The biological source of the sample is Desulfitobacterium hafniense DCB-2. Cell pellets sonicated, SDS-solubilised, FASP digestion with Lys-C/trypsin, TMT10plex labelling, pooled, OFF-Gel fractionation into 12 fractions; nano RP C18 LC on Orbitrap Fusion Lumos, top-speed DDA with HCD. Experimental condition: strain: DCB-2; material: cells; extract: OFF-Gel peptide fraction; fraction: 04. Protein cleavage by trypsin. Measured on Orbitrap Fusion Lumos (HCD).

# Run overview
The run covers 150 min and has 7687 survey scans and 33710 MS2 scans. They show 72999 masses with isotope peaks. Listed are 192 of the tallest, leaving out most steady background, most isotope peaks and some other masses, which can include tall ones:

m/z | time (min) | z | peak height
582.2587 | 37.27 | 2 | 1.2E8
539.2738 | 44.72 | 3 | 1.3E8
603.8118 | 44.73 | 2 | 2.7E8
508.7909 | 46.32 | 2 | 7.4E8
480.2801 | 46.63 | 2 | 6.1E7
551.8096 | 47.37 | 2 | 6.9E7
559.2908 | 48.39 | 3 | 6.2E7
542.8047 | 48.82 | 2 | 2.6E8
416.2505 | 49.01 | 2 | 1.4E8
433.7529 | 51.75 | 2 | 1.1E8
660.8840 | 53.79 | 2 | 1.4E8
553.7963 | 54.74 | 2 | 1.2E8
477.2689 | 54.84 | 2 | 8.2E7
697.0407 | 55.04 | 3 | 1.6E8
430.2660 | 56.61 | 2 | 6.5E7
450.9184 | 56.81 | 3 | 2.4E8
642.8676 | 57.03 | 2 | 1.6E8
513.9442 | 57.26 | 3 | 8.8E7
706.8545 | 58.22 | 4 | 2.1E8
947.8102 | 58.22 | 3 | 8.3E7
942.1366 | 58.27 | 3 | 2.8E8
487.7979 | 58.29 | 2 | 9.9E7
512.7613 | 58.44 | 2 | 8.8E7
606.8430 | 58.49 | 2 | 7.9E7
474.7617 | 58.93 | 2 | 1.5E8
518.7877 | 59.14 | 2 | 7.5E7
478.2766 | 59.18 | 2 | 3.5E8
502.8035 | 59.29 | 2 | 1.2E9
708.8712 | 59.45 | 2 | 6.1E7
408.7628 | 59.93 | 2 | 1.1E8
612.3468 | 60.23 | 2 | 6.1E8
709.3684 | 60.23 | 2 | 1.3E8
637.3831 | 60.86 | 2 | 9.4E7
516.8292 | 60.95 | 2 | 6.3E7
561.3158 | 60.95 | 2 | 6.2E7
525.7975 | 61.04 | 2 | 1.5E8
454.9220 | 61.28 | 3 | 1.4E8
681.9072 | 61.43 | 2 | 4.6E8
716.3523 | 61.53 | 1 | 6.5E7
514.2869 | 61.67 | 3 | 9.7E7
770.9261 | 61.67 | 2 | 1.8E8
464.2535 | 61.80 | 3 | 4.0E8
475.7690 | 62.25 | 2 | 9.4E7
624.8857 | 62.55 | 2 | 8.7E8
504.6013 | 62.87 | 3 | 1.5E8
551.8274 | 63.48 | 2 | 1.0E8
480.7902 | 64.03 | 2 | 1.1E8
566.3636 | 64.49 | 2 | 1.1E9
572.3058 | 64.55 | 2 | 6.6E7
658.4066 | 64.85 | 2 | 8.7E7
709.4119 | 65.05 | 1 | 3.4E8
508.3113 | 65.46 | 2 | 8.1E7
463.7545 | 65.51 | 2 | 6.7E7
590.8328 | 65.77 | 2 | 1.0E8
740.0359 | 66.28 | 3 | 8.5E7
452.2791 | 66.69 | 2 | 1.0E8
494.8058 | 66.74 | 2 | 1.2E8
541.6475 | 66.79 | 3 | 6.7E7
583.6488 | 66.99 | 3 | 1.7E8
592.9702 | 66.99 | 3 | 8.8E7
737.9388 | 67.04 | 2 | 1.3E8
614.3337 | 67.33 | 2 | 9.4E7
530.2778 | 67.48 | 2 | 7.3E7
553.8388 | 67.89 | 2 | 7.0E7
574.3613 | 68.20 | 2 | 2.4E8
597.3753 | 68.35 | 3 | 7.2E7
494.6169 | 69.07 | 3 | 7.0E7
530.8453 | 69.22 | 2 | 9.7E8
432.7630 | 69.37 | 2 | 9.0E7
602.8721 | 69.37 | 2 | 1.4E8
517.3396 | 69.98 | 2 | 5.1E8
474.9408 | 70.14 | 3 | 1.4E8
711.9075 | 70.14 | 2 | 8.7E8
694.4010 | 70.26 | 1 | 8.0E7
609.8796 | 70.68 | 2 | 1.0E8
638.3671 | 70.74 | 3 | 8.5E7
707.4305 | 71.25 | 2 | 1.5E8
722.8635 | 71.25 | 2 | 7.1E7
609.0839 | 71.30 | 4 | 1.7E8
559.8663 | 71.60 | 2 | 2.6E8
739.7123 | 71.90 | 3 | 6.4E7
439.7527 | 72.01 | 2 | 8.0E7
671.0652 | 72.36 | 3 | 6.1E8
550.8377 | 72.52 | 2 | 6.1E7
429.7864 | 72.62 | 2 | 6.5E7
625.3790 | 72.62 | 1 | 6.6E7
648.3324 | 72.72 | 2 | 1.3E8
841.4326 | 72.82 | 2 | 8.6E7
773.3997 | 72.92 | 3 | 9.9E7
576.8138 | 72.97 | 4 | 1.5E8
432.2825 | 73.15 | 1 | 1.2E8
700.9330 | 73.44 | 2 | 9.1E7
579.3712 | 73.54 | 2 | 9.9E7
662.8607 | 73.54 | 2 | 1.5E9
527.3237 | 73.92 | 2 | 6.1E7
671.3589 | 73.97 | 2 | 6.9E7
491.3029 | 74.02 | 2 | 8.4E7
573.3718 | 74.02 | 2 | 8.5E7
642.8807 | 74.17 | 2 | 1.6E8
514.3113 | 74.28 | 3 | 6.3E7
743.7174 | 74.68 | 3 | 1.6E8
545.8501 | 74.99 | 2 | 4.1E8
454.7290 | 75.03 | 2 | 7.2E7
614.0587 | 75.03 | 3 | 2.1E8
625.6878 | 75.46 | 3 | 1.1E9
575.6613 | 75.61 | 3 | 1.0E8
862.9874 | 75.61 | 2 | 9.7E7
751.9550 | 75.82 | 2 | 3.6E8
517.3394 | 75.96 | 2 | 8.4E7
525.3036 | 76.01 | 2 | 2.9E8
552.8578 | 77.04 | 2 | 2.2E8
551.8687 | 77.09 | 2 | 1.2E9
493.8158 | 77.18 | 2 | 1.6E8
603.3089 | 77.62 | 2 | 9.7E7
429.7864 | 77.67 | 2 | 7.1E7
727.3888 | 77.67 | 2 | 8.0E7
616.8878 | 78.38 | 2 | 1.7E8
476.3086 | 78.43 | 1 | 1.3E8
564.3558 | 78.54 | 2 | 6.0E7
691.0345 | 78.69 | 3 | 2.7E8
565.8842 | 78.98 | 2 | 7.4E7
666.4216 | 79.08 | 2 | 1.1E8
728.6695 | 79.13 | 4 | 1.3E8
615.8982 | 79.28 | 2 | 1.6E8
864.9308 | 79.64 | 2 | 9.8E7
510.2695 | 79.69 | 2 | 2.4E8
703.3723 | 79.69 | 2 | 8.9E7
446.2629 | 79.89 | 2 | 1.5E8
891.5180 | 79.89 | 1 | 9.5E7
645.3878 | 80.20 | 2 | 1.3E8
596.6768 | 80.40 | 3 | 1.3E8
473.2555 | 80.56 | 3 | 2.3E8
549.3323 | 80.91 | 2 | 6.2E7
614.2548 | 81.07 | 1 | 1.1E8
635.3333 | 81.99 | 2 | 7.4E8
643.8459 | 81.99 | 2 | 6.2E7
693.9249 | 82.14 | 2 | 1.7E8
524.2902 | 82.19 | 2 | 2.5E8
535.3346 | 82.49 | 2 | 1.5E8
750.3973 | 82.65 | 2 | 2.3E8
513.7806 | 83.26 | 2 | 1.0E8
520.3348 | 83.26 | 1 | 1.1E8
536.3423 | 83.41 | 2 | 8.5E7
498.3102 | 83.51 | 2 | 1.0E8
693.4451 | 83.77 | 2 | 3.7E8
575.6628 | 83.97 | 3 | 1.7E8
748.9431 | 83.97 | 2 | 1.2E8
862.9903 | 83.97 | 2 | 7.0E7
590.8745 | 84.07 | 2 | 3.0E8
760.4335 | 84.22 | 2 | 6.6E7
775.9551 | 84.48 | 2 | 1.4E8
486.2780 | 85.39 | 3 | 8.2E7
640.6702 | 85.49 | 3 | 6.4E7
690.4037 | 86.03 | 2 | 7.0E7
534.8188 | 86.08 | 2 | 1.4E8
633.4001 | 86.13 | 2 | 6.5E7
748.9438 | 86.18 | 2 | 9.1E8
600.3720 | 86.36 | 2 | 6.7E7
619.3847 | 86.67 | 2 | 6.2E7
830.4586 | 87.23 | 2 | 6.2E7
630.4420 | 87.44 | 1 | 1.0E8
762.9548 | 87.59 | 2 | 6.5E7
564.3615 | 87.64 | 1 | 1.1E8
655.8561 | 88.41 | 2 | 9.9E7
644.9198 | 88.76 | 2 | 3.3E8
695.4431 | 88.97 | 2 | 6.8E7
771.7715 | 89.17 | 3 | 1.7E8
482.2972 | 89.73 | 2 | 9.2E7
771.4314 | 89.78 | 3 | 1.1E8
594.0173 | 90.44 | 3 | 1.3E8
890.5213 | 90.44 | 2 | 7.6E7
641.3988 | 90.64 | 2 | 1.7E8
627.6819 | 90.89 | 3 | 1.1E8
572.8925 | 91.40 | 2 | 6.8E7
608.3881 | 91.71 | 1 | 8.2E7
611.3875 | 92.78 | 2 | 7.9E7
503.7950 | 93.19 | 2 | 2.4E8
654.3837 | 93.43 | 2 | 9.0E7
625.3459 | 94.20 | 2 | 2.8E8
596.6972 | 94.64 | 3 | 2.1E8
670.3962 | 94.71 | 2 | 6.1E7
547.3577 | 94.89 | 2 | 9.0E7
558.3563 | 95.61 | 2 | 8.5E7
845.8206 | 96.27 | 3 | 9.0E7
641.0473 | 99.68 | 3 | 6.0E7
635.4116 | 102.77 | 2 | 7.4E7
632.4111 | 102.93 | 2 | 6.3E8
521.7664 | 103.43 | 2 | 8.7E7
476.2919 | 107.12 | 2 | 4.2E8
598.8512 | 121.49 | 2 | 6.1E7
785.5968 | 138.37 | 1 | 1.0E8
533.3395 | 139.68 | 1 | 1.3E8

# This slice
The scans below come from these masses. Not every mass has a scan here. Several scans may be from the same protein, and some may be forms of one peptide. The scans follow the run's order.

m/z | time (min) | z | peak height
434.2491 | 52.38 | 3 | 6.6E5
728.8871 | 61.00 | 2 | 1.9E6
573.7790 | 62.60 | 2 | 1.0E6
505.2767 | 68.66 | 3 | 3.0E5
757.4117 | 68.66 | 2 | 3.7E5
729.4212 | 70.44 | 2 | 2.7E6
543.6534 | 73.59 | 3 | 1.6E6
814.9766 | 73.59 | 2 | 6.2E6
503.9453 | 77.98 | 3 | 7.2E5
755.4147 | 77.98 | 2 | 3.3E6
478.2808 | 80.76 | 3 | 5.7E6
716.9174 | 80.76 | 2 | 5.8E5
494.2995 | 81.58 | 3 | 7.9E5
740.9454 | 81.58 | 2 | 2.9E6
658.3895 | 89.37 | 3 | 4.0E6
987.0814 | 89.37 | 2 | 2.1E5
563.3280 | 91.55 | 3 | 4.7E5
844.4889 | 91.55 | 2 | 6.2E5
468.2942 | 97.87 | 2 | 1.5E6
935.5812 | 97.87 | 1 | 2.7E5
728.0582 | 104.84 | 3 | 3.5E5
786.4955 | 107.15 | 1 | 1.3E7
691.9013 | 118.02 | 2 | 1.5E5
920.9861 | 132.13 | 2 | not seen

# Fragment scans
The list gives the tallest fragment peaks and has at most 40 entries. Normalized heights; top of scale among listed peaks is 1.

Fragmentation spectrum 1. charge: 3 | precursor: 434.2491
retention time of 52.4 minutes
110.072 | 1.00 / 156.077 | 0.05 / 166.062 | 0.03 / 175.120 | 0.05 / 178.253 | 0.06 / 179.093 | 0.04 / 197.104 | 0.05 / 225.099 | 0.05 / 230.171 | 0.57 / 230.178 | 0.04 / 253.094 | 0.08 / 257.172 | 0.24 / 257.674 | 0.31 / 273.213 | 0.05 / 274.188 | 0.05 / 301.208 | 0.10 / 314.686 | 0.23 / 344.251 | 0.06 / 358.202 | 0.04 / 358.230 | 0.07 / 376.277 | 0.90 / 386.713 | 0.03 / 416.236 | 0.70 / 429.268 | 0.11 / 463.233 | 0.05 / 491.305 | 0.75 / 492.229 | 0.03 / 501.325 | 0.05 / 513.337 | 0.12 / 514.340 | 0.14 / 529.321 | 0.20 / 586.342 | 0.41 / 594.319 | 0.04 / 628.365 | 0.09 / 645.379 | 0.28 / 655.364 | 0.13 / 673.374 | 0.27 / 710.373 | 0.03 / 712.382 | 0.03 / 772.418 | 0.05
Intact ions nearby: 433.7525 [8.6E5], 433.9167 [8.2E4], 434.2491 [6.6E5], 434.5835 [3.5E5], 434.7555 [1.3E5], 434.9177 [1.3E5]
Fragment assignments: 376.277 = y1, 491.305 = y2, 628.365 = y3, 314.686 = y3++, 358.202 = y4++, 772.418 = y5, 386.713 = y5++, 301.208 = b1, 416.236 = b2, 529.321 = b3, 586.342 = b4, 673.374 = b5, 463.233 = b7++, 655.364 = b5-H2O, 273.213 = a1, 501.325 = a3, 645.379 = a5, 197.104 = int SH-CO, 225.099 = int SH, 253.094 = int HD, 110.072 = H immonium, 230.171 = cleaved tag
Peptide call: (+229.16)-ADLGSHDK(+229.16)
Certainty: 99%
Source protein: ABC transporter related (Dhaf_3252, B8G1L8)

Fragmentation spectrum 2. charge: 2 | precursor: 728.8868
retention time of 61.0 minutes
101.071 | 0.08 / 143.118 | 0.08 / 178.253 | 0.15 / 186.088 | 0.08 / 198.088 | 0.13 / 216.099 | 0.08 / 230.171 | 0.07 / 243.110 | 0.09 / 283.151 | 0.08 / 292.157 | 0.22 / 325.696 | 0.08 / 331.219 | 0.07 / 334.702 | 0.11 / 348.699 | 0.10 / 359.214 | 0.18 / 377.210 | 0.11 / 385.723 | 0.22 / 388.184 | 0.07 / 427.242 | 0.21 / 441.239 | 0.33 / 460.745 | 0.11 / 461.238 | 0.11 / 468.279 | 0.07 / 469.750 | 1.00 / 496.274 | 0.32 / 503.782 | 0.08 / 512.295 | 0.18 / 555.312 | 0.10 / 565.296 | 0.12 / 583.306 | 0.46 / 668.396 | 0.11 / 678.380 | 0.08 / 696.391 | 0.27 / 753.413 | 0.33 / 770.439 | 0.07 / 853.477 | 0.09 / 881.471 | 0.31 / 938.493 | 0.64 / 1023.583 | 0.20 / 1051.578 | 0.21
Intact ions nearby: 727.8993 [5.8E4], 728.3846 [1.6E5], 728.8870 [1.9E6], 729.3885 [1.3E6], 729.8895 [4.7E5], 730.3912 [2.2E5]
Fragment assignments: 359.214 = b1, 496.274 = b2, 583.306 = b3, 696.391 = b4, 753.413 = b5, 881.471 = b6, 441.239 = b6++, 938.493 = b7, 469.750 = b7++, 1051.578 = b8, 388.184 = y4-H2O, 565.296 = b3-H2O, 678.380 = b4-H2O, 460.745 = b7-H2O++, 461.238 = b7-NH3++, 331.219 = a1, 468.279 = a2, 555.312 = a3, 668.396 = a4, 853.477 = a6, 1023.583 = a8, 186.088 = int GQ, 198.088 = int QS-H2O, 216.099 = int QS, 243.110 = int GQG, 101.071 = Q immonium, 230.171 = cleaved tag
Peptide call: (+229.16)-EHSLGQGIQSAT
Certainty: 99%
Source protein: Metal dependent phosphohydrolase (Dhaf_0244, B8G0P3)

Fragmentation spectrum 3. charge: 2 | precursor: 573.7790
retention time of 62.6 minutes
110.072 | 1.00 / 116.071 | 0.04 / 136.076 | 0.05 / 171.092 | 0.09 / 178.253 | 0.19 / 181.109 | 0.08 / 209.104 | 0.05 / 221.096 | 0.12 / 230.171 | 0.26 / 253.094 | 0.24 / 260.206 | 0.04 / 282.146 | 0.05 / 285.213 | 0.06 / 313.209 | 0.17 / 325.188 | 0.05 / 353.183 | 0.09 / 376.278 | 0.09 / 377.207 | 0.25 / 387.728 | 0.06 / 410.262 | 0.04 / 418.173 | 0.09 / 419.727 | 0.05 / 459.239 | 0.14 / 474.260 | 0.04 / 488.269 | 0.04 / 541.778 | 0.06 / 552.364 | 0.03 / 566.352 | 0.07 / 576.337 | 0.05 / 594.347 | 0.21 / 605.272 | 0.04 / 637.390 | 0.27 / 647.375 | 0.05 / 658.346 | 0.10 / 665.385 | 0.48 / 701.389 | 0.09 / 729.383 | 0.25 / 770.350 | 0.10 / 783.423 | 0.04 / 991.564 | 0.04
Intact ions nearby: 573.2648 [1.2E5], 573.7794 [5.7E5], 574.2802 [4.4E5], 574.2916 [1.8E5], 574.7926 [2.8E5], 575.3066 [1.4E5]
Fragment assignments: 418.173 = y3, 770.350 = y7, 377.207 = b1, 474.260 = b2, 658.346 = b4, 729.383 = b5, 410.262 = b2-CH4SO, 594.347 = b4-CH4SO, 665.385 = b5-CH4SO, 701.389 = a5, 541.778 = prec-CH4SO++, 282.146 = int PPS, 353.183 = int PPSA, 605.272 = int PPSAHD, 110.072 = H immonium, 230.171 = cleaved tag
Peptide call: (+229.16)-M(+15.99)PPSAHDF
Certainty: 95%
Source protein: FAD dependent oxidoreductase (Dhaf_3145, B8G1B5)

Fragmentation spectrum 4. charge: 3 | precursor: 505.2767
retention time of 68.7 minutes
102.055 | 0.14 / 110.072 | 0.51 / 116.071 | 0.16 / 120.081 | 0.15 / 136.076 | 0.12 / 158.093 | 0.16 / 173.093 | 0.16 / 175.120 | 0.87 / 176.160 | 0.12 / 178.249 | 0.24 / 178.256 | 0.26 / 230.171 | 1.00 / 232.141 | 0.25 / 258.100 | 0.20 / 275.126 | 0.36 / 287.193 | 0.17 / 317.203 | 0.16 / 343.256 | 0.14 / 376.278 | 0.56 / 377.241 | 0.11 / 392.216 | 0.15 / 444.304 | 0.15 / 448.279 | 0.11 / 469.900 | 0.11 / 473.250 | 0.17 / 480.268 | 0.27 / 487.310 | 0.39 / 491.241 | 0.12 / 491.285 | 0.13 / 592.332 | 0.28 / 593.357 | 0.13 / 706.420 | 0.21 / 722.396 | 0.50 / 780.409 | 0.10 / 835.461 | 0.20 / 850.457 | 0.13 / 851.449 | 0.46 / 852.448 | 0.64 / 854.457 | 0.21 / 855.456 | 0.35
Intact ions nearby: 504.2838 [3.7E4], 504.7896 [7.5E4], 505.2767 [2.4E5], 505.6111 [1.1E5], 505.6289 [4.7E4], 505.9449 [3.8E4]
Fragment assignments: 376.278 = y1, 317.203 = b1, 480.268 = b2, 593.357 = b3, 722.396 = b4, 850.457 = b6, 487.310 = y2-NH3, 102.055 = E immonium, 136.076 = Y immonium, 230.171 = cleaved tag
Peptide call: (+229.16)-SYLEAGC(+57.02)QK(+229.16)
Certainty: 99%
Source protein: 5-carboxymethyl-2-hydroxymuconate Delta-isomerase (Dhaf_3056, B8G018)

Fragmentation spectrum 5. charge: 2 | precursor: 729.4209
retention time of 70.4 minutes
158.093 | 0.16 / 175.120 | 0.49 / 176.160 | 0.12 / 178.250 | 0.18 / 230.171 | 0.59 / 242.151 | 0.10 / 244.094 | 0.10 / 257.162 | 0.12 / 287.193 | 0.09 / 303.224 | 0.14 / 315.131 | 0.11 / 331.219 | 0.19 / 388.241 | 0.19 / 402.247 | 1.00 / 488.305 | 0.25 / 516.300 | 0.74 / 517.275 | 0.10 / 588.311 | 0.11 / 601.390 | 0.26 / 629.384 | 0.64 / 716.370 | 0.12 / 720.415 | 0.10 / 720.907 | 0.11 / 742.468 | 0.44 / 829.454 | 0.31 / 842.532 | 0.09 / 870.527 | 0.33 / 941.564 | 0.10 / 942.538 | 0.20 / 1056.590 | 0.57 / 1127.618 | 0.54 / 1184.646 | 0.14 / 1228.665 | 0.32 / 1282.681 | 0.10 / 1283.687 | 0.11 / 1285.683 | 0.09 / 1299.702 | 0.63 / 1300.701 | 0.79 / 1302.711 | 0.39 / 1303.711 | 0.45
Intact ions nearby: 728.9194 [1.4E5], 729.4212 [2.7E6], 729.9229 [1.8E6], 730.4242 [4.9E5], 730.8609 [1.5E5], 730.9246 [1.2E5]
Fragment assignments: 175.120 = y1, 402.247 = y3, 517.275 = y4, 588.311 = y5, 716.370 = y6, 829.454 = y7, 942.538 = y8, 1127.618 = y10, 331.219 = b1, 388.241 = b2, 516.300 = b3, 629.384 = b4, 742.468 = b5, 870.527 = b6, 941.564 = b7, 1056.590 = b8, 1184.646 = b9, 158.093 = y1-NH3, 257.162 = y2-NH3, 303.224 = a1, 488.305 = a3, 601.390 = a4, 842.532 = a6, 720.415 = prec-H2O++, 720.907 = prec-NH3++, 242.151 = int QI, 244.094 = int DQ, 315.131 = int QAD, 230.171 = cleaved tag
Peptide call: (+229.16)-TGQILQADQVR
Certainty: 99%
Source protein: 5-carboxymethyl-2-hydroxymuconate Delta-isomerase (Dhaf_3056, B8G018)

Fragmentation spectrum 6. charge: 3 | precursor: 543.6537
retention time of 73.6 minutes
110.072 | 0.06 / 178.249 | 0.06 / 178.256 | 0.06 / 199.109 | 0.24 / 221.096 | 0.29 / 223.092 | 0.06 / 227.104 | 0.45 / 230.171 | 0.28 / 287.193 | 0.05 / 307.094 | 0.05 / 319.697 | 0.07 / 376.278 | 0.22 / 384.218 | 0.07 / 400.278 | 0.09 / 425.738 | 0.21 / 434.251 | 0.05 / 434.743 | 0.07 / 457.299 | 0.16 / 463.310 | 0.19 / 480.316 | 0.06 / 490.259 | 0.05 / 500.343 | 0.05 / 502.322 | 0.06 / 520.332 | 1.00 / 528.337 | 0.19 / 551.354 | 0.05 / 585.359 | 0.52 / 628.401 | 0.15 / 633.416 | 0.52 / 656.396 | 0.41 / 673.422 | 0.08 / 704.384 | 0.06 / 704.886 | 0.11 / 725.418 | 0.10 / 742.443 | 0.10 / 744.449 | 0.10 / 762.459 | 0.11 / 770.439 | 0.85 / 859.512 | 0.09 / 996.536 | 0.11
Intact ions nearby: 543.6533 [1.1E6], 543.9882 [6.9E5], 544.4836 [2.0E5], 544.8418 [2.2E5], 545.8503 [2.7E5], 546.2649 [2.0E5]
Fragment assignments: 376.278 = y1, 463.310 = y2, 520.332 = y3, 633.416 = y4, 762.459 = y5, 859.512 = y6, 287.193 = b1, 400.278 = b2, 457.299 = b3, 528.337 = b4, 585.359 = b5, 656.396 = b6, 770.439 = b7, 996.536 = b9, 502.322 = y3-H2O, 744.449 = y5-H2O, 500.343 = a4, 628.401 = a6, 742.443 = a7, 199.109 = int PE-CO, 227.104 = int PE, 230.171 = cleaved tag
Peptide call: (+229.16)-GLGAGANPEIGSK(+229.16)
Certainty: 99%
Source protein: Cell division protein FtsZ (ftsZ, B8FT51)

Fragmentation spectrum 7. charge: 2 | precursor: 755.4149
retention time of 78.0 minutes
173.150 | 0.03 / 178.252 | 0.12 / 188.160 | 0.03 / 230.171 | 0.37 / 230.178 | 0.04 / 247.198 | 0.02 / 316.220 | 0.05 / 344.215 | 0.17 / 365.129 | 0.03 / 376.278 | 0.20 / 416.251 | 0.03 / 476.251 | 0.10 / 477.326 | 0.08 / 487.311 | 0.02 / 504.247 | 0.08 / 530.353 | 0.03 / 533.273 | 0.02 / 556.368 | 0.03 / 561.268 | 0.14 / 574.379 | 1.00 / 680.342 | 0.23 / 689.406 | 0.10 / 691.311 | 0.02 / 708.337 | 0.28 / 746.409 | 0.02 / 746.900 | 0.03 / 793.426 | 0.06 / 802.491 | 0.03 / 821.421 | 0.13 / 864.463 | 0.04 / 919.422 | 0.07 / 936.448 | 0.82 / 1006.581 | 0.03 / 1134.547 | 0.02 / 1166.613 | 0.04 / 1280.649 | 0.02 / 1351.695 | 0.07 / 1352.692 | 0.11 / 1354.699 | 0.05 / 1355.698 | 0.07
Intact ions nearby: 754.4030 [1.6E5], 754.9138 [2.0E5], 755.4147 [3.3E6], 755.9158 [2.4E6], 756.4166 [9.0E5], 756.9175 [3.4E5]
Fragment assignments: 376.278 = y1, 477.326 = y2, 574.379 = y3, 689.406 = y4, 802.491 = y5, 1006.581 = y7, 1166.613 = y8, 344.215 = b1, 504.247 = b2, 561.268 = b3, 708.337 = b4, 821.421 = b5, 936.448 = b6, 1134.547 = b8, 556.368 = y3-H2O, 691.311 = b4-NH3, 919.422 = b6-NH3, 316.220 = a1, 476.251 = a2, 533.273 = a3, 680.342 = a4, 793.426 = a5, 746.409 = prec-H2O++, 746.900 = prec-NH3++, 365.129 = int C(+57.02)GF, 230.171 = cleaved tag
Peptide call: (+229.16)-NC(+57.02)GFIDPTK(+229.16)
Certainty: 99%
Source protein: NADH dehydrogenase (Quinone) (Dhaf_1397, B8FNS8)

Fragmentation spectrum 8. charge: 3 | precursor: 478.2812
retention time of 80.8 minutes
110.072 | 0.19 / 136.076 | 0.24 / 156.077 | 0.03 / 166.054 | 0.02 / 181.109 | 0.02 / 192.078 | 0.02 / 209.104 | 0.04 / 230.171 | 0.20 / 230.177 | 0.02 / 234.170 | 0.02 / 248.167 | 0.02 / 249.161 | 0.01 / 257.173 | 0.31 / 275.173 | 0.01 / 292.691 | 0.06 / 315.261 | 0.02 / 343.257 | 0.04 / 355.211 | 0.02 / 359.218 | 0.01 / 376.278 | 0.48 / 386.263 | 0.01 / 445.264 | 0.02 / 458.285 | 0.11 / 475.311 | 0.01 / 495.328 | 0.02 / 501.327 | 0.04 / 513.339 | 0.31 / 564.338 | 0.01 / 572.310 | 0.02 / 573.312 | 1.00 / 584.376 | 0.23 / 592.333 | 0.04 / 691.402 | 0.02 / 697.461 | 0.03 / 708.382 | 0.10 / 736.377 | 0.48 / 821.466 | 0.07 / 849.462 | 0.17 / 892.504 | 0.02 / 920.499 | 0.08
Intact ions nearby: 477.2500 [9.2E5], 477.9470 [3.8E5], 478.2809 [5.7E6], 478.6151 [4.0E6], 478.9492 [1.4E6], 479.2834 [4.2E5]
Fragment assignments: 376.278 = y1, 513.339 = y2, 257.173 = y2++, 584.376 = y3, 292.691 = y3++, 697.461 = y4, 343.257 = b1, 458.285 = b2, 573.312 = b3, 736.377 = b4, 849.462 = b5, 920.499 = b6, 495.328 = y2-H2O, 315.261 = a1, 708.382 = a4, 821.466 = a5, 892.504 = a6, 181.109 = int AH-CO, 209.104 = int AH, 110.072 = H immonium, 136.076 = Y immonium, 230.171 = cleaved tag
Peptide call: (+229.16)-LDDYLAHK(+229.16)
Certainty: 99%
Source protein: NADH dehydrogenase (Quinone) (Dhaf_1397, B8FNS8)

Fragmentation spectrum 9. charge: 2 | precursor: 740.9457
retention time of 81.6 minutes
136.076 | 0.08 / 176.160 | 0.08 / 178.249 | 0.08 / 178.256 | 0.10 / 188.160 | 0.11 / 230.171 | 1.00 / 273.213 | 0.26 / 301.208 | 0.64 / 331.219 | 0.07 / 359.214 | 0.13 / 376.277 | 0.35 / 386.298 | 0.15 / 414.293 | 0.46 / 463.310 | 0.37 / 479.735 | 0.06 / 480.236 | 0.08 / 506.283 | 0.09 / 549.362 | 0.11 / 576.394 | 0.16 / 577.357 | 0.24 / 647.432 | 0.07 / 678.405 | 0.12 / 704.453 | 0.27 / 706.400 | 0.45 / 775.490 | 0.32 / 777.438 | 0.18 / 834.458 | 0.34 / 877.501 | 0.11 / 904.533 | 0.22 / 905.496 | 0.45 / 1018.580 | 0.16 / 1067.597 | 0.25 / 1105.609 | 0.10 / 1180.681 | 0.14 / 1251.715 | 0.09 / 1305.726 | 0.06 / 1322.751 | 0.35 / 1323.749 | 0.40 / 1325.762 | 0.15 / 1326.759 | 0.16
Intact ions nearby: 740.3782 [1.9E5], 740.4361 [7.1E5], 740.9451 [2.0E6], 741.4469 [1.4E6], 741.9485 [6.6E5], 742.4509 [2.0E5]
Fragment assignments: 376.277 = y1, 463.310 = y2, 576.394 = y3, 647.432 = y4, 704.453 = y5, 775.490 = y6, 904.533 = y7, 1067.597 = y8, 1180.681 = y9, 301.208 = b1, 414.293 = b2, 577.357 = b3, 706.400 = b4, 777.438 = b5, 834.458 = b6, 905.496 = b7, 1018.580 = b8, 1105.609 = b9, 273.213 = a1, 386.298 = a2, 549.362 = a3, 678.405 = a4, 877.501 = a7, 136.076 = Y immonium, 230.171 = cleaved tag
Peptide call: (+229.16)-ALYEAGAISK(+229.16)
Certainty: 99%
Source protein: Efflux transporter, RND family, MFP subunit (Dhaf_4521, B8FWM4)

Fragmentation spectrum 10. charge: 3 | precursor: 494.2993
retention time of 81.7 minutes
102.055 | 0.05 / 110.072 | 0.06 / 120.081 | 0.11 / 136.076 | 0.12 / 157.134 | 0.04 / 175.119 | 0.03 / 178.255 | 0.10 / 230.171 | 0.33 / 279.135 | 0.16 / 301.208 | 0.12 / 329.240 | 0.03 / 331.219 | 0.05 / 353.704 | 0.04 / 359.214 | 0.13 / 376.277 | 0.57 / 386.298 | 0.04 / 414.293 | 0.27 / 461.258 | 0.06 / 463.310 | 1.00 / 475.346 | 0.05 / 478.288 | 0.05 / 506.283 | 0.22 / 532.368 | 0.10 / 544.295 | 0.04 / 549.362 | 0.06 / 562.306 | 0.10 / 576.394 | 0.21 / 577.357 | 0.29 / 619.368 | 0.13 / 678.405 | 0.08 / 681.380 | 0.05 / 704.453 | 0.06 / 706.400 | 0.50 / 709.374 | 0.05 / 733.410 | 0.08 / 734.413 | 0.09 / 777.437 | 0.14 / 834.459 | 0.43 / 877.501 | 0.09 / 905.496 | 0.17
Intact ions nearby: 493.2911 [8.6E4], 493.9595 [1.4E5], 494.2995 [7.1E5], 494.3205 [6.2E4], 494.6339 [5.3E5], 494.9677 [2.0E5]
The same neutral mass as scan 9, at another charge and at about the same time. The peaks in common include scan 9's b4, b5, b6, b7, y1, y2, y3 and y5.
Fragment assignments: 376.277 = y1, 463.310 = y2, 576.394 = y3, 704.453 = y5, 301.208 = b1, 414.293 = b2, 577.357 = b3, 706.400 = b4, 777.437 = b5, 834.459 = b6, 905.496 = b7, 386.298 = a2, 549.362 = a3, 678.405 = a4, 877.501 = a7, 102.055 = E immonium, 136.076 = Y immonium, 230.171 = cleaved tag
Peptide call: (+229.16)-ALYEAGAISK(+229.16)
Certainty: 99%
Source protein: Efflux transporter, RND family, MFP subunit (Dhaf_4521, B8FWM4)

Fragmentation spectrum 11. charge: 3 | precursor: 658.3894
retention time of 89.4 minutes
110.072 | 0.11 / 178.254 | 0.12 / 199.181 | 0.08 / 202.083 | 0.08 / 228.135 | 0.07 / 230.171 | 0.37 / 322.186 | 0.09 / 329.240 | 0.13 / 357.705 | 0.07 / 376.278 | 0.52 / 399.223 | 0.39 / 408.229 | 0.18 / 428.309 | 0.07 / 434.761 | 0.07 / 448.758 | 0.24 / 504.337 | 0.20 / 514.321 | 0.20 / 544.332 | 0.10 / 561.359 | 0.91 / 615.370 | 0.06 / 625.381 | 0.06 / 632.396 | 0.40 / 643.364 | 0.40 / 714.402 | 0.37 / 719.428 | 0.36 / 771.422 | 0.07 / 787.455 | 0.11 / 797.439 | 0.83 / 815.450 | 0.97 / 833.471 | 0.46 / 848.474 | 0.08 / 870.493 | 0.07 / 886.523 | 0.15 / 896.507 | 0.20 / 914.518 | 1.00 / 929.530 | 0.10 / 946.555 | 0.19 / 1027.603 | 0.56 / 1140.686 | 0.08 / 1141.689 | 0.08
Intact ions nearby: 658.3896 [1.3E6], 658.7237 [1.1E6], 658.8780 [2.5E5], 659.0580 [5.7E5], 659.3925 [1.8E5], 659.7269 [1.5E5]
Fragment assignments: 376.278 = y1, 504.337 = y2, 561.359 = y3, 632.396 = y4, 719.428 = y5, 833.471 = y6, 946.555 = y7, 329.240 = b1, 514.321 = b3, 643.364 = b4, 714.402 = b5, 815.450 = b6, 914.518 = b7, 1027.603 = b8, 1140.686 = b9, 544.332 = y3-NH3, 615.370 = y4-NH3, 929.530 = y7-NH3, 1141.689 = y9-NH3, 797.439 = b6-H2O, 896.507 = b7-H2O, 787.455 = a6, 886.523 = a7, 202.083 = int NS, 228.135 = int IN, 230.171 = cleaved tag
Peptide call: (+229.16)-VGQEATVIINSAGQK(+229.16)
Certainty: 99%
Source protein: Efflux transporter, RND family, MFP subunit (Dhaf_4521, B8FWM4)

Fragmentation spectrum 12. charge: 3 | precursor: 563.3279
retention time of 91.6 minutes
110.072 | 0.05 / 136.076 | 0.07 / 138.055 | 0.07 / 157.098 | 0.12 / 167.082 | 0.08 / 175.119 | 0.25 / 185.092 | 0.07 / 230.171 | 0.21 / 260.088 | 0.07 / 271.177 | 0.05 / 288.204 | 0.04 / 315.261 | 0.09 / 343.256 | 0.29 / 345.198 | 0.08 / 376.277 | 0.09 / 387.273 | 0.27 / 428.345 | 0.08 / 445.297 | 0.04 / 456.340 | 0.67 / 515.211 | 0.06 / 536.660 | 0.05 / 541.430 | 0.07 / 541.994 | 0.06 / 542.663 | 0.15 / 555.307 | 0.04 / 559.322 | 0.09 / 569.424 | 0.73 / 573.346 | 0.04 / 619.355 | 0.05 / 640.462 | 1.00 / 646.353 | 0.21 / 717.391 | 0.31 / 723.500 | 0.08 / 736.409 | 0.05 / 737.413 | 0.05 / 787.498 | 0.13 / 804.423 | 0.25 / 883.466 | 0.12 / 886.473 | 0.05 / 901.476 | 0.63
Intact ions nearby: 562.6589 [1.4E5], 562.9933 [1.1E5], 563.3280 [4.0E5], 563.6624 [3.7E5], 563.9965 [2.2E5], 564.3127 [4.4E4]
Fragment assignments: 175.119 = y1, 288.204 = y2, 387.273 = y3, 559.322 = y5, 646.353 = y6, 717.391 = y7, 804.423 = y8, 901.476 = y9, 343.256 = b1, 456.340 = b2, 569.424 = b3, 640.462 = b4, 787.498 = b5, 271.177 = y2-NH3, 883.466 = y9-H2O, 723.500 = b5-CH4SO, 315.261 = a1, 428.345 = a2, 541.430 = a3, 541.994 = prec-CH4SO+++, 157.098 = int PS-CO, 167.082 = int PS-H2O, 185.092 = int PS, 260.088 = int SGD, 515.211 = int PSASGD, 230.171 = cleaved tag
Peptide call: (+229.16)-IIIAM(+15.99)PSASGDVIR
Certainty: 99%
Source protein: Polysaccharide biosynthesis protein CapD (Dhaf_4505, B8FWK8)

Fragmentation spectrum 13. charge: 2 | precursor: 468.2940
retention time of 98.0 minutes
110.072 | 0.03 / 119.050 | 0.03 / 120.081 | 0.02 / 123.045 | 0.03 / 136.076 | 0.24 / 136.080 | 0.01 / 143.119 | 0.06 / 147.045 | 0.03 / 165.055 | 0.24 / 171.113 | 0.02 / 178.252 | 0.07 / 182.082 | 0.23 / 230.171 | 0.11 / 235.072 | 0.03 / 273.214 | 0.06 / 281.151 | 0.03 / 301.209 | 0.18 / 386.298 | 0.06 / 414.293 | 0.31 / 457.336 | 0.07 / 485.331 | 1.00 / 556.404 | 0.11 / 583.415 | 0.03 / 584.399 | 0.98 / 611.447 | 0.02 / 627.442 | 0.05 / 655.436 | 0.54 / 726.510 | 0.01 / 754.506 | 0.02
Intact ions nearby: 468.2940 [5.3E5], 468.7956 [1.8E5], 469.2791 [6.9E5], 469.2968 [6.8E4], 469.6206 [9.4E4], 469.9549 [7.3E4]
Fragment assignments: 182.082 = y1, 281.151 = y2, 301.209 = b1, 414.293 = b2, 485.331 = b3, 584.399 = b4, 655.436 = b5, 754.506 = b6, 273.214 = a1, 386.298 = a2, 457.336 = a3, 556.404 = a4, 627.442 = a5, 726.510 = a6, 143.119 = int AV-CO, 171.113 = int AV, 136.076 = Y immonium, 230.171 = cleaved tag
Peptide call: (+229.16)-ALAVAVY
Certainty: 99%
Source protein: ATP-dependent Clp protease ATP-binding subunit ClpX (clpX, B8FVI0)

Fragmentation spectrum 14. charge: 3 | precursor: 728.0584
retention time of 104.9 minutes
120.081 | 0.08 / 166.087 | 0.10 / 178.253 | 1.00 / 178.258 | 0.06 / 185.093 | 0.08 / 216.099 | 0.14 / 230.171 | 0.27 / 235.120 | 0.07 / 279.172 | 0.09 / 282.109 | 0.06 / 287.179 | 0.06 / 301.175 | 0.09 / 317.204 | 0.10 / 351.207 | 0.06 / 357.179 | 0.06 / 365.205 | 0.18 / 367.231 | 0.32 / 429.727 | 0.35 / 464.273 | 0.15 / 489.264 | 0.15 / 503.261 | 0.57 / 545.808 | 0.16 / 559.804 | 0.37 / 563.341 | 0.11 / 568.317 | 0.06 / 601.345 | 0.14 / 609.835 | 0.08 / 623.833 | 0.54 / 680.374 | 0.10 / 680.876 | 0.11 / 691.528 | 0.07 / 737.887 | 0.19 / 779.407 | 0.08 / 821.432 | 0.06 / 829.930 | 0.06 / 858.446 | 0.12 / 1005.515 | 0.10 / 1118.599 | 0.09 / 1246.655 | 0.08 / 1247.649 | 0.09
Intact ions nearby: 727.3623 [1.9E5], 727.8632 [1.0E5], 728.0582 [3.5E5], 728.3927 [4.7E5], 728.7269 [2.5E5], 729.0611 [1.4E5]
Fragment assignments: 166.087 = y1, 279.172 = y2, 367.231 = b1, 601.345 = b3, 301.175 = b3++, 365.205 = b4++, 858.446 = b5, 429.727 = b5++, 1005.515 = b6, 503.261 = b6++, 1118.599 = b7, 559.804 = b7++, 1246.655 = b8, 623.833 = b8++, 680.374 = b9++, 737.887 = b10++, 779.407 = b11-H2O++, 829.930 = b12-H2O++, 216.099 = int TN, 235.120 = int PH, 357.179 = int QLD, 120.081 = F immonium, 230.171 = cleaved tag, 680.876 = b9++ 13C, 1247.649 = b8 13C
Peptide call: (+229.16)-HPHQEFIQLDTTNILF
Certainty: 99%
Source protein: ATP-dependent Clp protease ATP-binding subunit ClpX (clpX, B8FVI0)

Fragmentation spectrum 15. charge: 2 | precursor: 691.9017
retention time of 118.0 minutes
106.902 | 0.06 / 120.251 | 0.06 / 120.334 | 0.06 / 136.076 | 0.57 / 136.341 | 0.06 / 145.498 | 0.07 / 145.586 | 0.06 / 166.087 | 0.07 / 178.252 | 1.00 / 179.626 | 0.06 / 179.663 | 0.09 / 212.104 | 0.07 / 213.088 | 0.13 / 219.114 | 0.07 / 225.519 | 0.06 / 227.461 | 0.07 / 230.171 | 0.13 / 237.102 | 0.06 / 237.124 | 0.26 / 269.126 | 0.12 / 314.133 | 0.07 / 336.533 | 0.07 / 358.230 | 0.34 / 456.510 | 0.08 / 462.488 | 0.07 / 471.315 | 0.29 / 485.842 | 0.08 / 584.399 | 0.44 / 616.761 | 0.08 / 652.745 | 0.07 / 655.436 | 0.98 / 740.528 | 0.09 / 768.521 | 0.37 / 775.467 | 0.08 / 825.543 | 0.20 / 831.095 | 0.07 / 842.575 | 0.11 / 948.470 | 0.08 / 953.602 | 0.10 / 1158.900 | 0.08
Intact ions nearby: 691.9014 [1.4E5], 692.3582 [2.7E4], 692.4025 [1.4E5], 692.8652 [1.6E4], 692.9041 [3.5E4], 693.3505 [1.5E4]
Fragment assignments: 166.087 = y1, 358.230 = b1, 471.315 = b2, 584.399 = b3, 655.436 = b4, 768.521 = b5, 825.543 = b6, 953.602 = b7, 740.528 = a5, 136.076 = Y immonium, 230.171 = cleaved tag
Peptide call: (+229.16)-QIIALGQTYF
Certainty: 99%
Source protein: DNA-damage-inducible protein D (Dhaf_4089, B8FT82)

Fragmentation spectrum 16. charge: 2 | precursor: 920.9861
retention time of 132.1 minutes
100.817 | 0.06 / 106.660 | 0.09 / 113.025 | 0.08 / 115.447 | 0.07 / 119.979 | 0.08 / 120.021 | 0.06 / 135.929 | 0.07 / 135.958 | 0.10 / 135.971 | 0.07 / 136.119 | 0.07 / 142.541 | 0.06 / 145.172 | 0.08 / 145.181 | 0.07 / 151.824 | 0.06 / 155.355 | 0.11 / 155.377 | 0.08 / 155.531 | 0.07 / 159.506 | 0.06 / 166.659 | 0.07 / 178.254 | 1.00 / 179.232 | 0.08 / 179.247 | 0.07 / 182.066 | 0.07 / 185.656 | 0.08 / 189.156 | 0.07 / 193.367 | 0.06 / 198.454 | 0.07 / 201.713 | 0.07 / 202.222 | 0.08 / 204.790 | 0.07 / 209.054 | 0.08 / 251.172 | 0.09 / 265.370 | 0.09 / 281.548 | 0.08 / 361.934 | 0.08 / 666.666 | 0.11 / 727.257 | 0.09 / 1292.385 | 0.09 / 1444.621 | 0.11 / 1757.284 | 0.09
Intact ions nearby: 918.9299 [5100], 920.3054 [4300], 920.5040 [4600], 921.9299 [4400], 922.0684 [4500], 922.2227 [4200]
Fragment assignments: no assignments
Peptide call: not identified

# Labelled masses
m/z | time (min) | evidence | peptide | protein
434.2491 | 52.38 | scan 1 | (+229.16)-ADLGSHDK(+229.16) | ABC transporter related (B8G1L8)
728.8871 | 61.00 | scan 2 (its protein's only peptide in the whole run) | (+229.16)-EHSLGQGIQSAT | Metal dependent phosphohydrolase (B8G0P3) (rests on one peptide)
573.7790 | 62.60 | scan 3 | (+229.16)-M(+15.99)PPSAHDF | FAD dependent oxidoreductase (B8G1B5)
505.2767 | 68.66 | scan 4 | (+229.16)-SYLEAGC(+57.02)QK(+229.16) | 5-carboxymethyl-2-hydroxymuconate Delta-isomerase (B8G018)
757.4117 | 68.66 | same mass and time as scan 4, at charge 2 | (+229.16)-SYLEAGC(+57.02)QK(+229.16) | 5-carboxymethyl-2-hydroxymuconate Delta-isomerase (B8G018)
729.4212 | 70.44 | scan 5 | (+229.16)-TGQILQADQVR | 5-carboxymethyl-2-hydroxymuconate Delta-isomerase (B8G018)
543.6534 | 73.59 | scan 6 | (+229.16)-GLGAGANPEIGSK(+229.16) | ftsZ
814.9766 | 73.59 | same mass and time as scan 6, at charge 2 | (+229.16)-GLGAGANPEIGSK(+229.16) | ftsZ
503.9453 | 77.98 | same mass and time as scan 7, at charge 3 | (+229.16)-NC(+57.02)GFIDPTK(+229.16) | NADH dehydrogenase (Quinone) (B8FNS8)
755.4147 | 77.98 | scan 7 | (+229.16)-NC(+57.02)GFIDPTK(+229.16) | NADH dehydrogenase (Quinone) (B8FNS8)
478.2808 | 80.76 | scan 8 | (+229.16)-LDDYLAHK(+229.16) | NADH dehydrogenase (Quinone) (B8FNS8)
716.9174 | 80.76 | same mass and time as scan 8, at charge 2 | (+229.16)-LDDYLAHK(+229.16) | NADH dehydrogenase (Quinone) (B8FNS8)
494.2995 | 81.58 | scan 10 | (+229.16)-ALYEAGAISK(+229.16) | Efflux transporter, RND family, MFP subunit (B8FWM4)
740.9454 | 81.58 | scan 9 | (+229.16)-ALYEAGAISK(+229.16) | Efflux transporter, RND family, MFP subunit (B8FWM4)
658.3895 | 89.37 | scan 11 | (+229.16)-VGQEATVIINSAGQK(+229.16) | Efflux transporter, RND family, MFP subunit (B8FWM4)
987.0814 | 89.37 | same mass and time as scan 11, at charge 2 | (+229.16)-VGQEATVIINSAGQK(+229.16) | Efflux transporter, RND family, MFP subunit (B8FWM4)
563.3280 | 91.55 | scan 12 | (+229.16)-IIIAM(+15.99)PSASGDVIR | Polysaccharide biosynthesis protein CapD (B8FWK8)
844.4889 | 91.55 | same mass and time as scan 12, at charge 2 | (+229.16)-IIIAM(+15.99)PSASGDVIR | Polysaccharide biosynthesis protein CapD (B8FWK8)
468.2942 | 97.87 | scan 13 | (+229.16)-ALAVAVY | clpX
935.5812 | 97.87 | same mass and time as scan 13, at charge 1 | (+229.16)-ALAVAVY | clpX
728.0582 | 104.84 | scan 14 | (+229.16)-HPHQEFIQLDTTNILF | clpX
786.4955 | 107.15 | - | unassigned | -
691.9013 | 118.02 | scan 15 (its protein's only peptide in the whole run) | (+229.16)-QIIALGQTYF | DNA-damage-inducible protein D (B8FT82) (rests on one peptide)
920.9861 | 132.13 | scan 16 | unassigned | -

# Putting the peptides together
- Scans 4 and 5: 2 peptides of 5-carboxymethyl-2-hydroxymuconate Delta-isomerase (Dhaf_3056, B8G018). These scans cover residues 28-47 of its 251 residues.
- Scans 7 and 8: 2 peptides of NADH dehydrogenase (Quinone) (Dhaf_1397, B8FNS8). These scans cover residues 123-139 of its 597 residues.
- Scans 9, 10 and 11: 2 peptides of Efflux transporter, RND family, MFP subunit (Dhaf_4521, B8FWM4). These scans cover residues 138-147 and 240-254 of its 379 residues.
- Scans 13 and 14: 2 peptides of ATP-dependent Clp protease ATP-binding subunit ClpX (clpX, B8FVI0). These scans cover residues 84-90 and 227-242 of its 421 residues.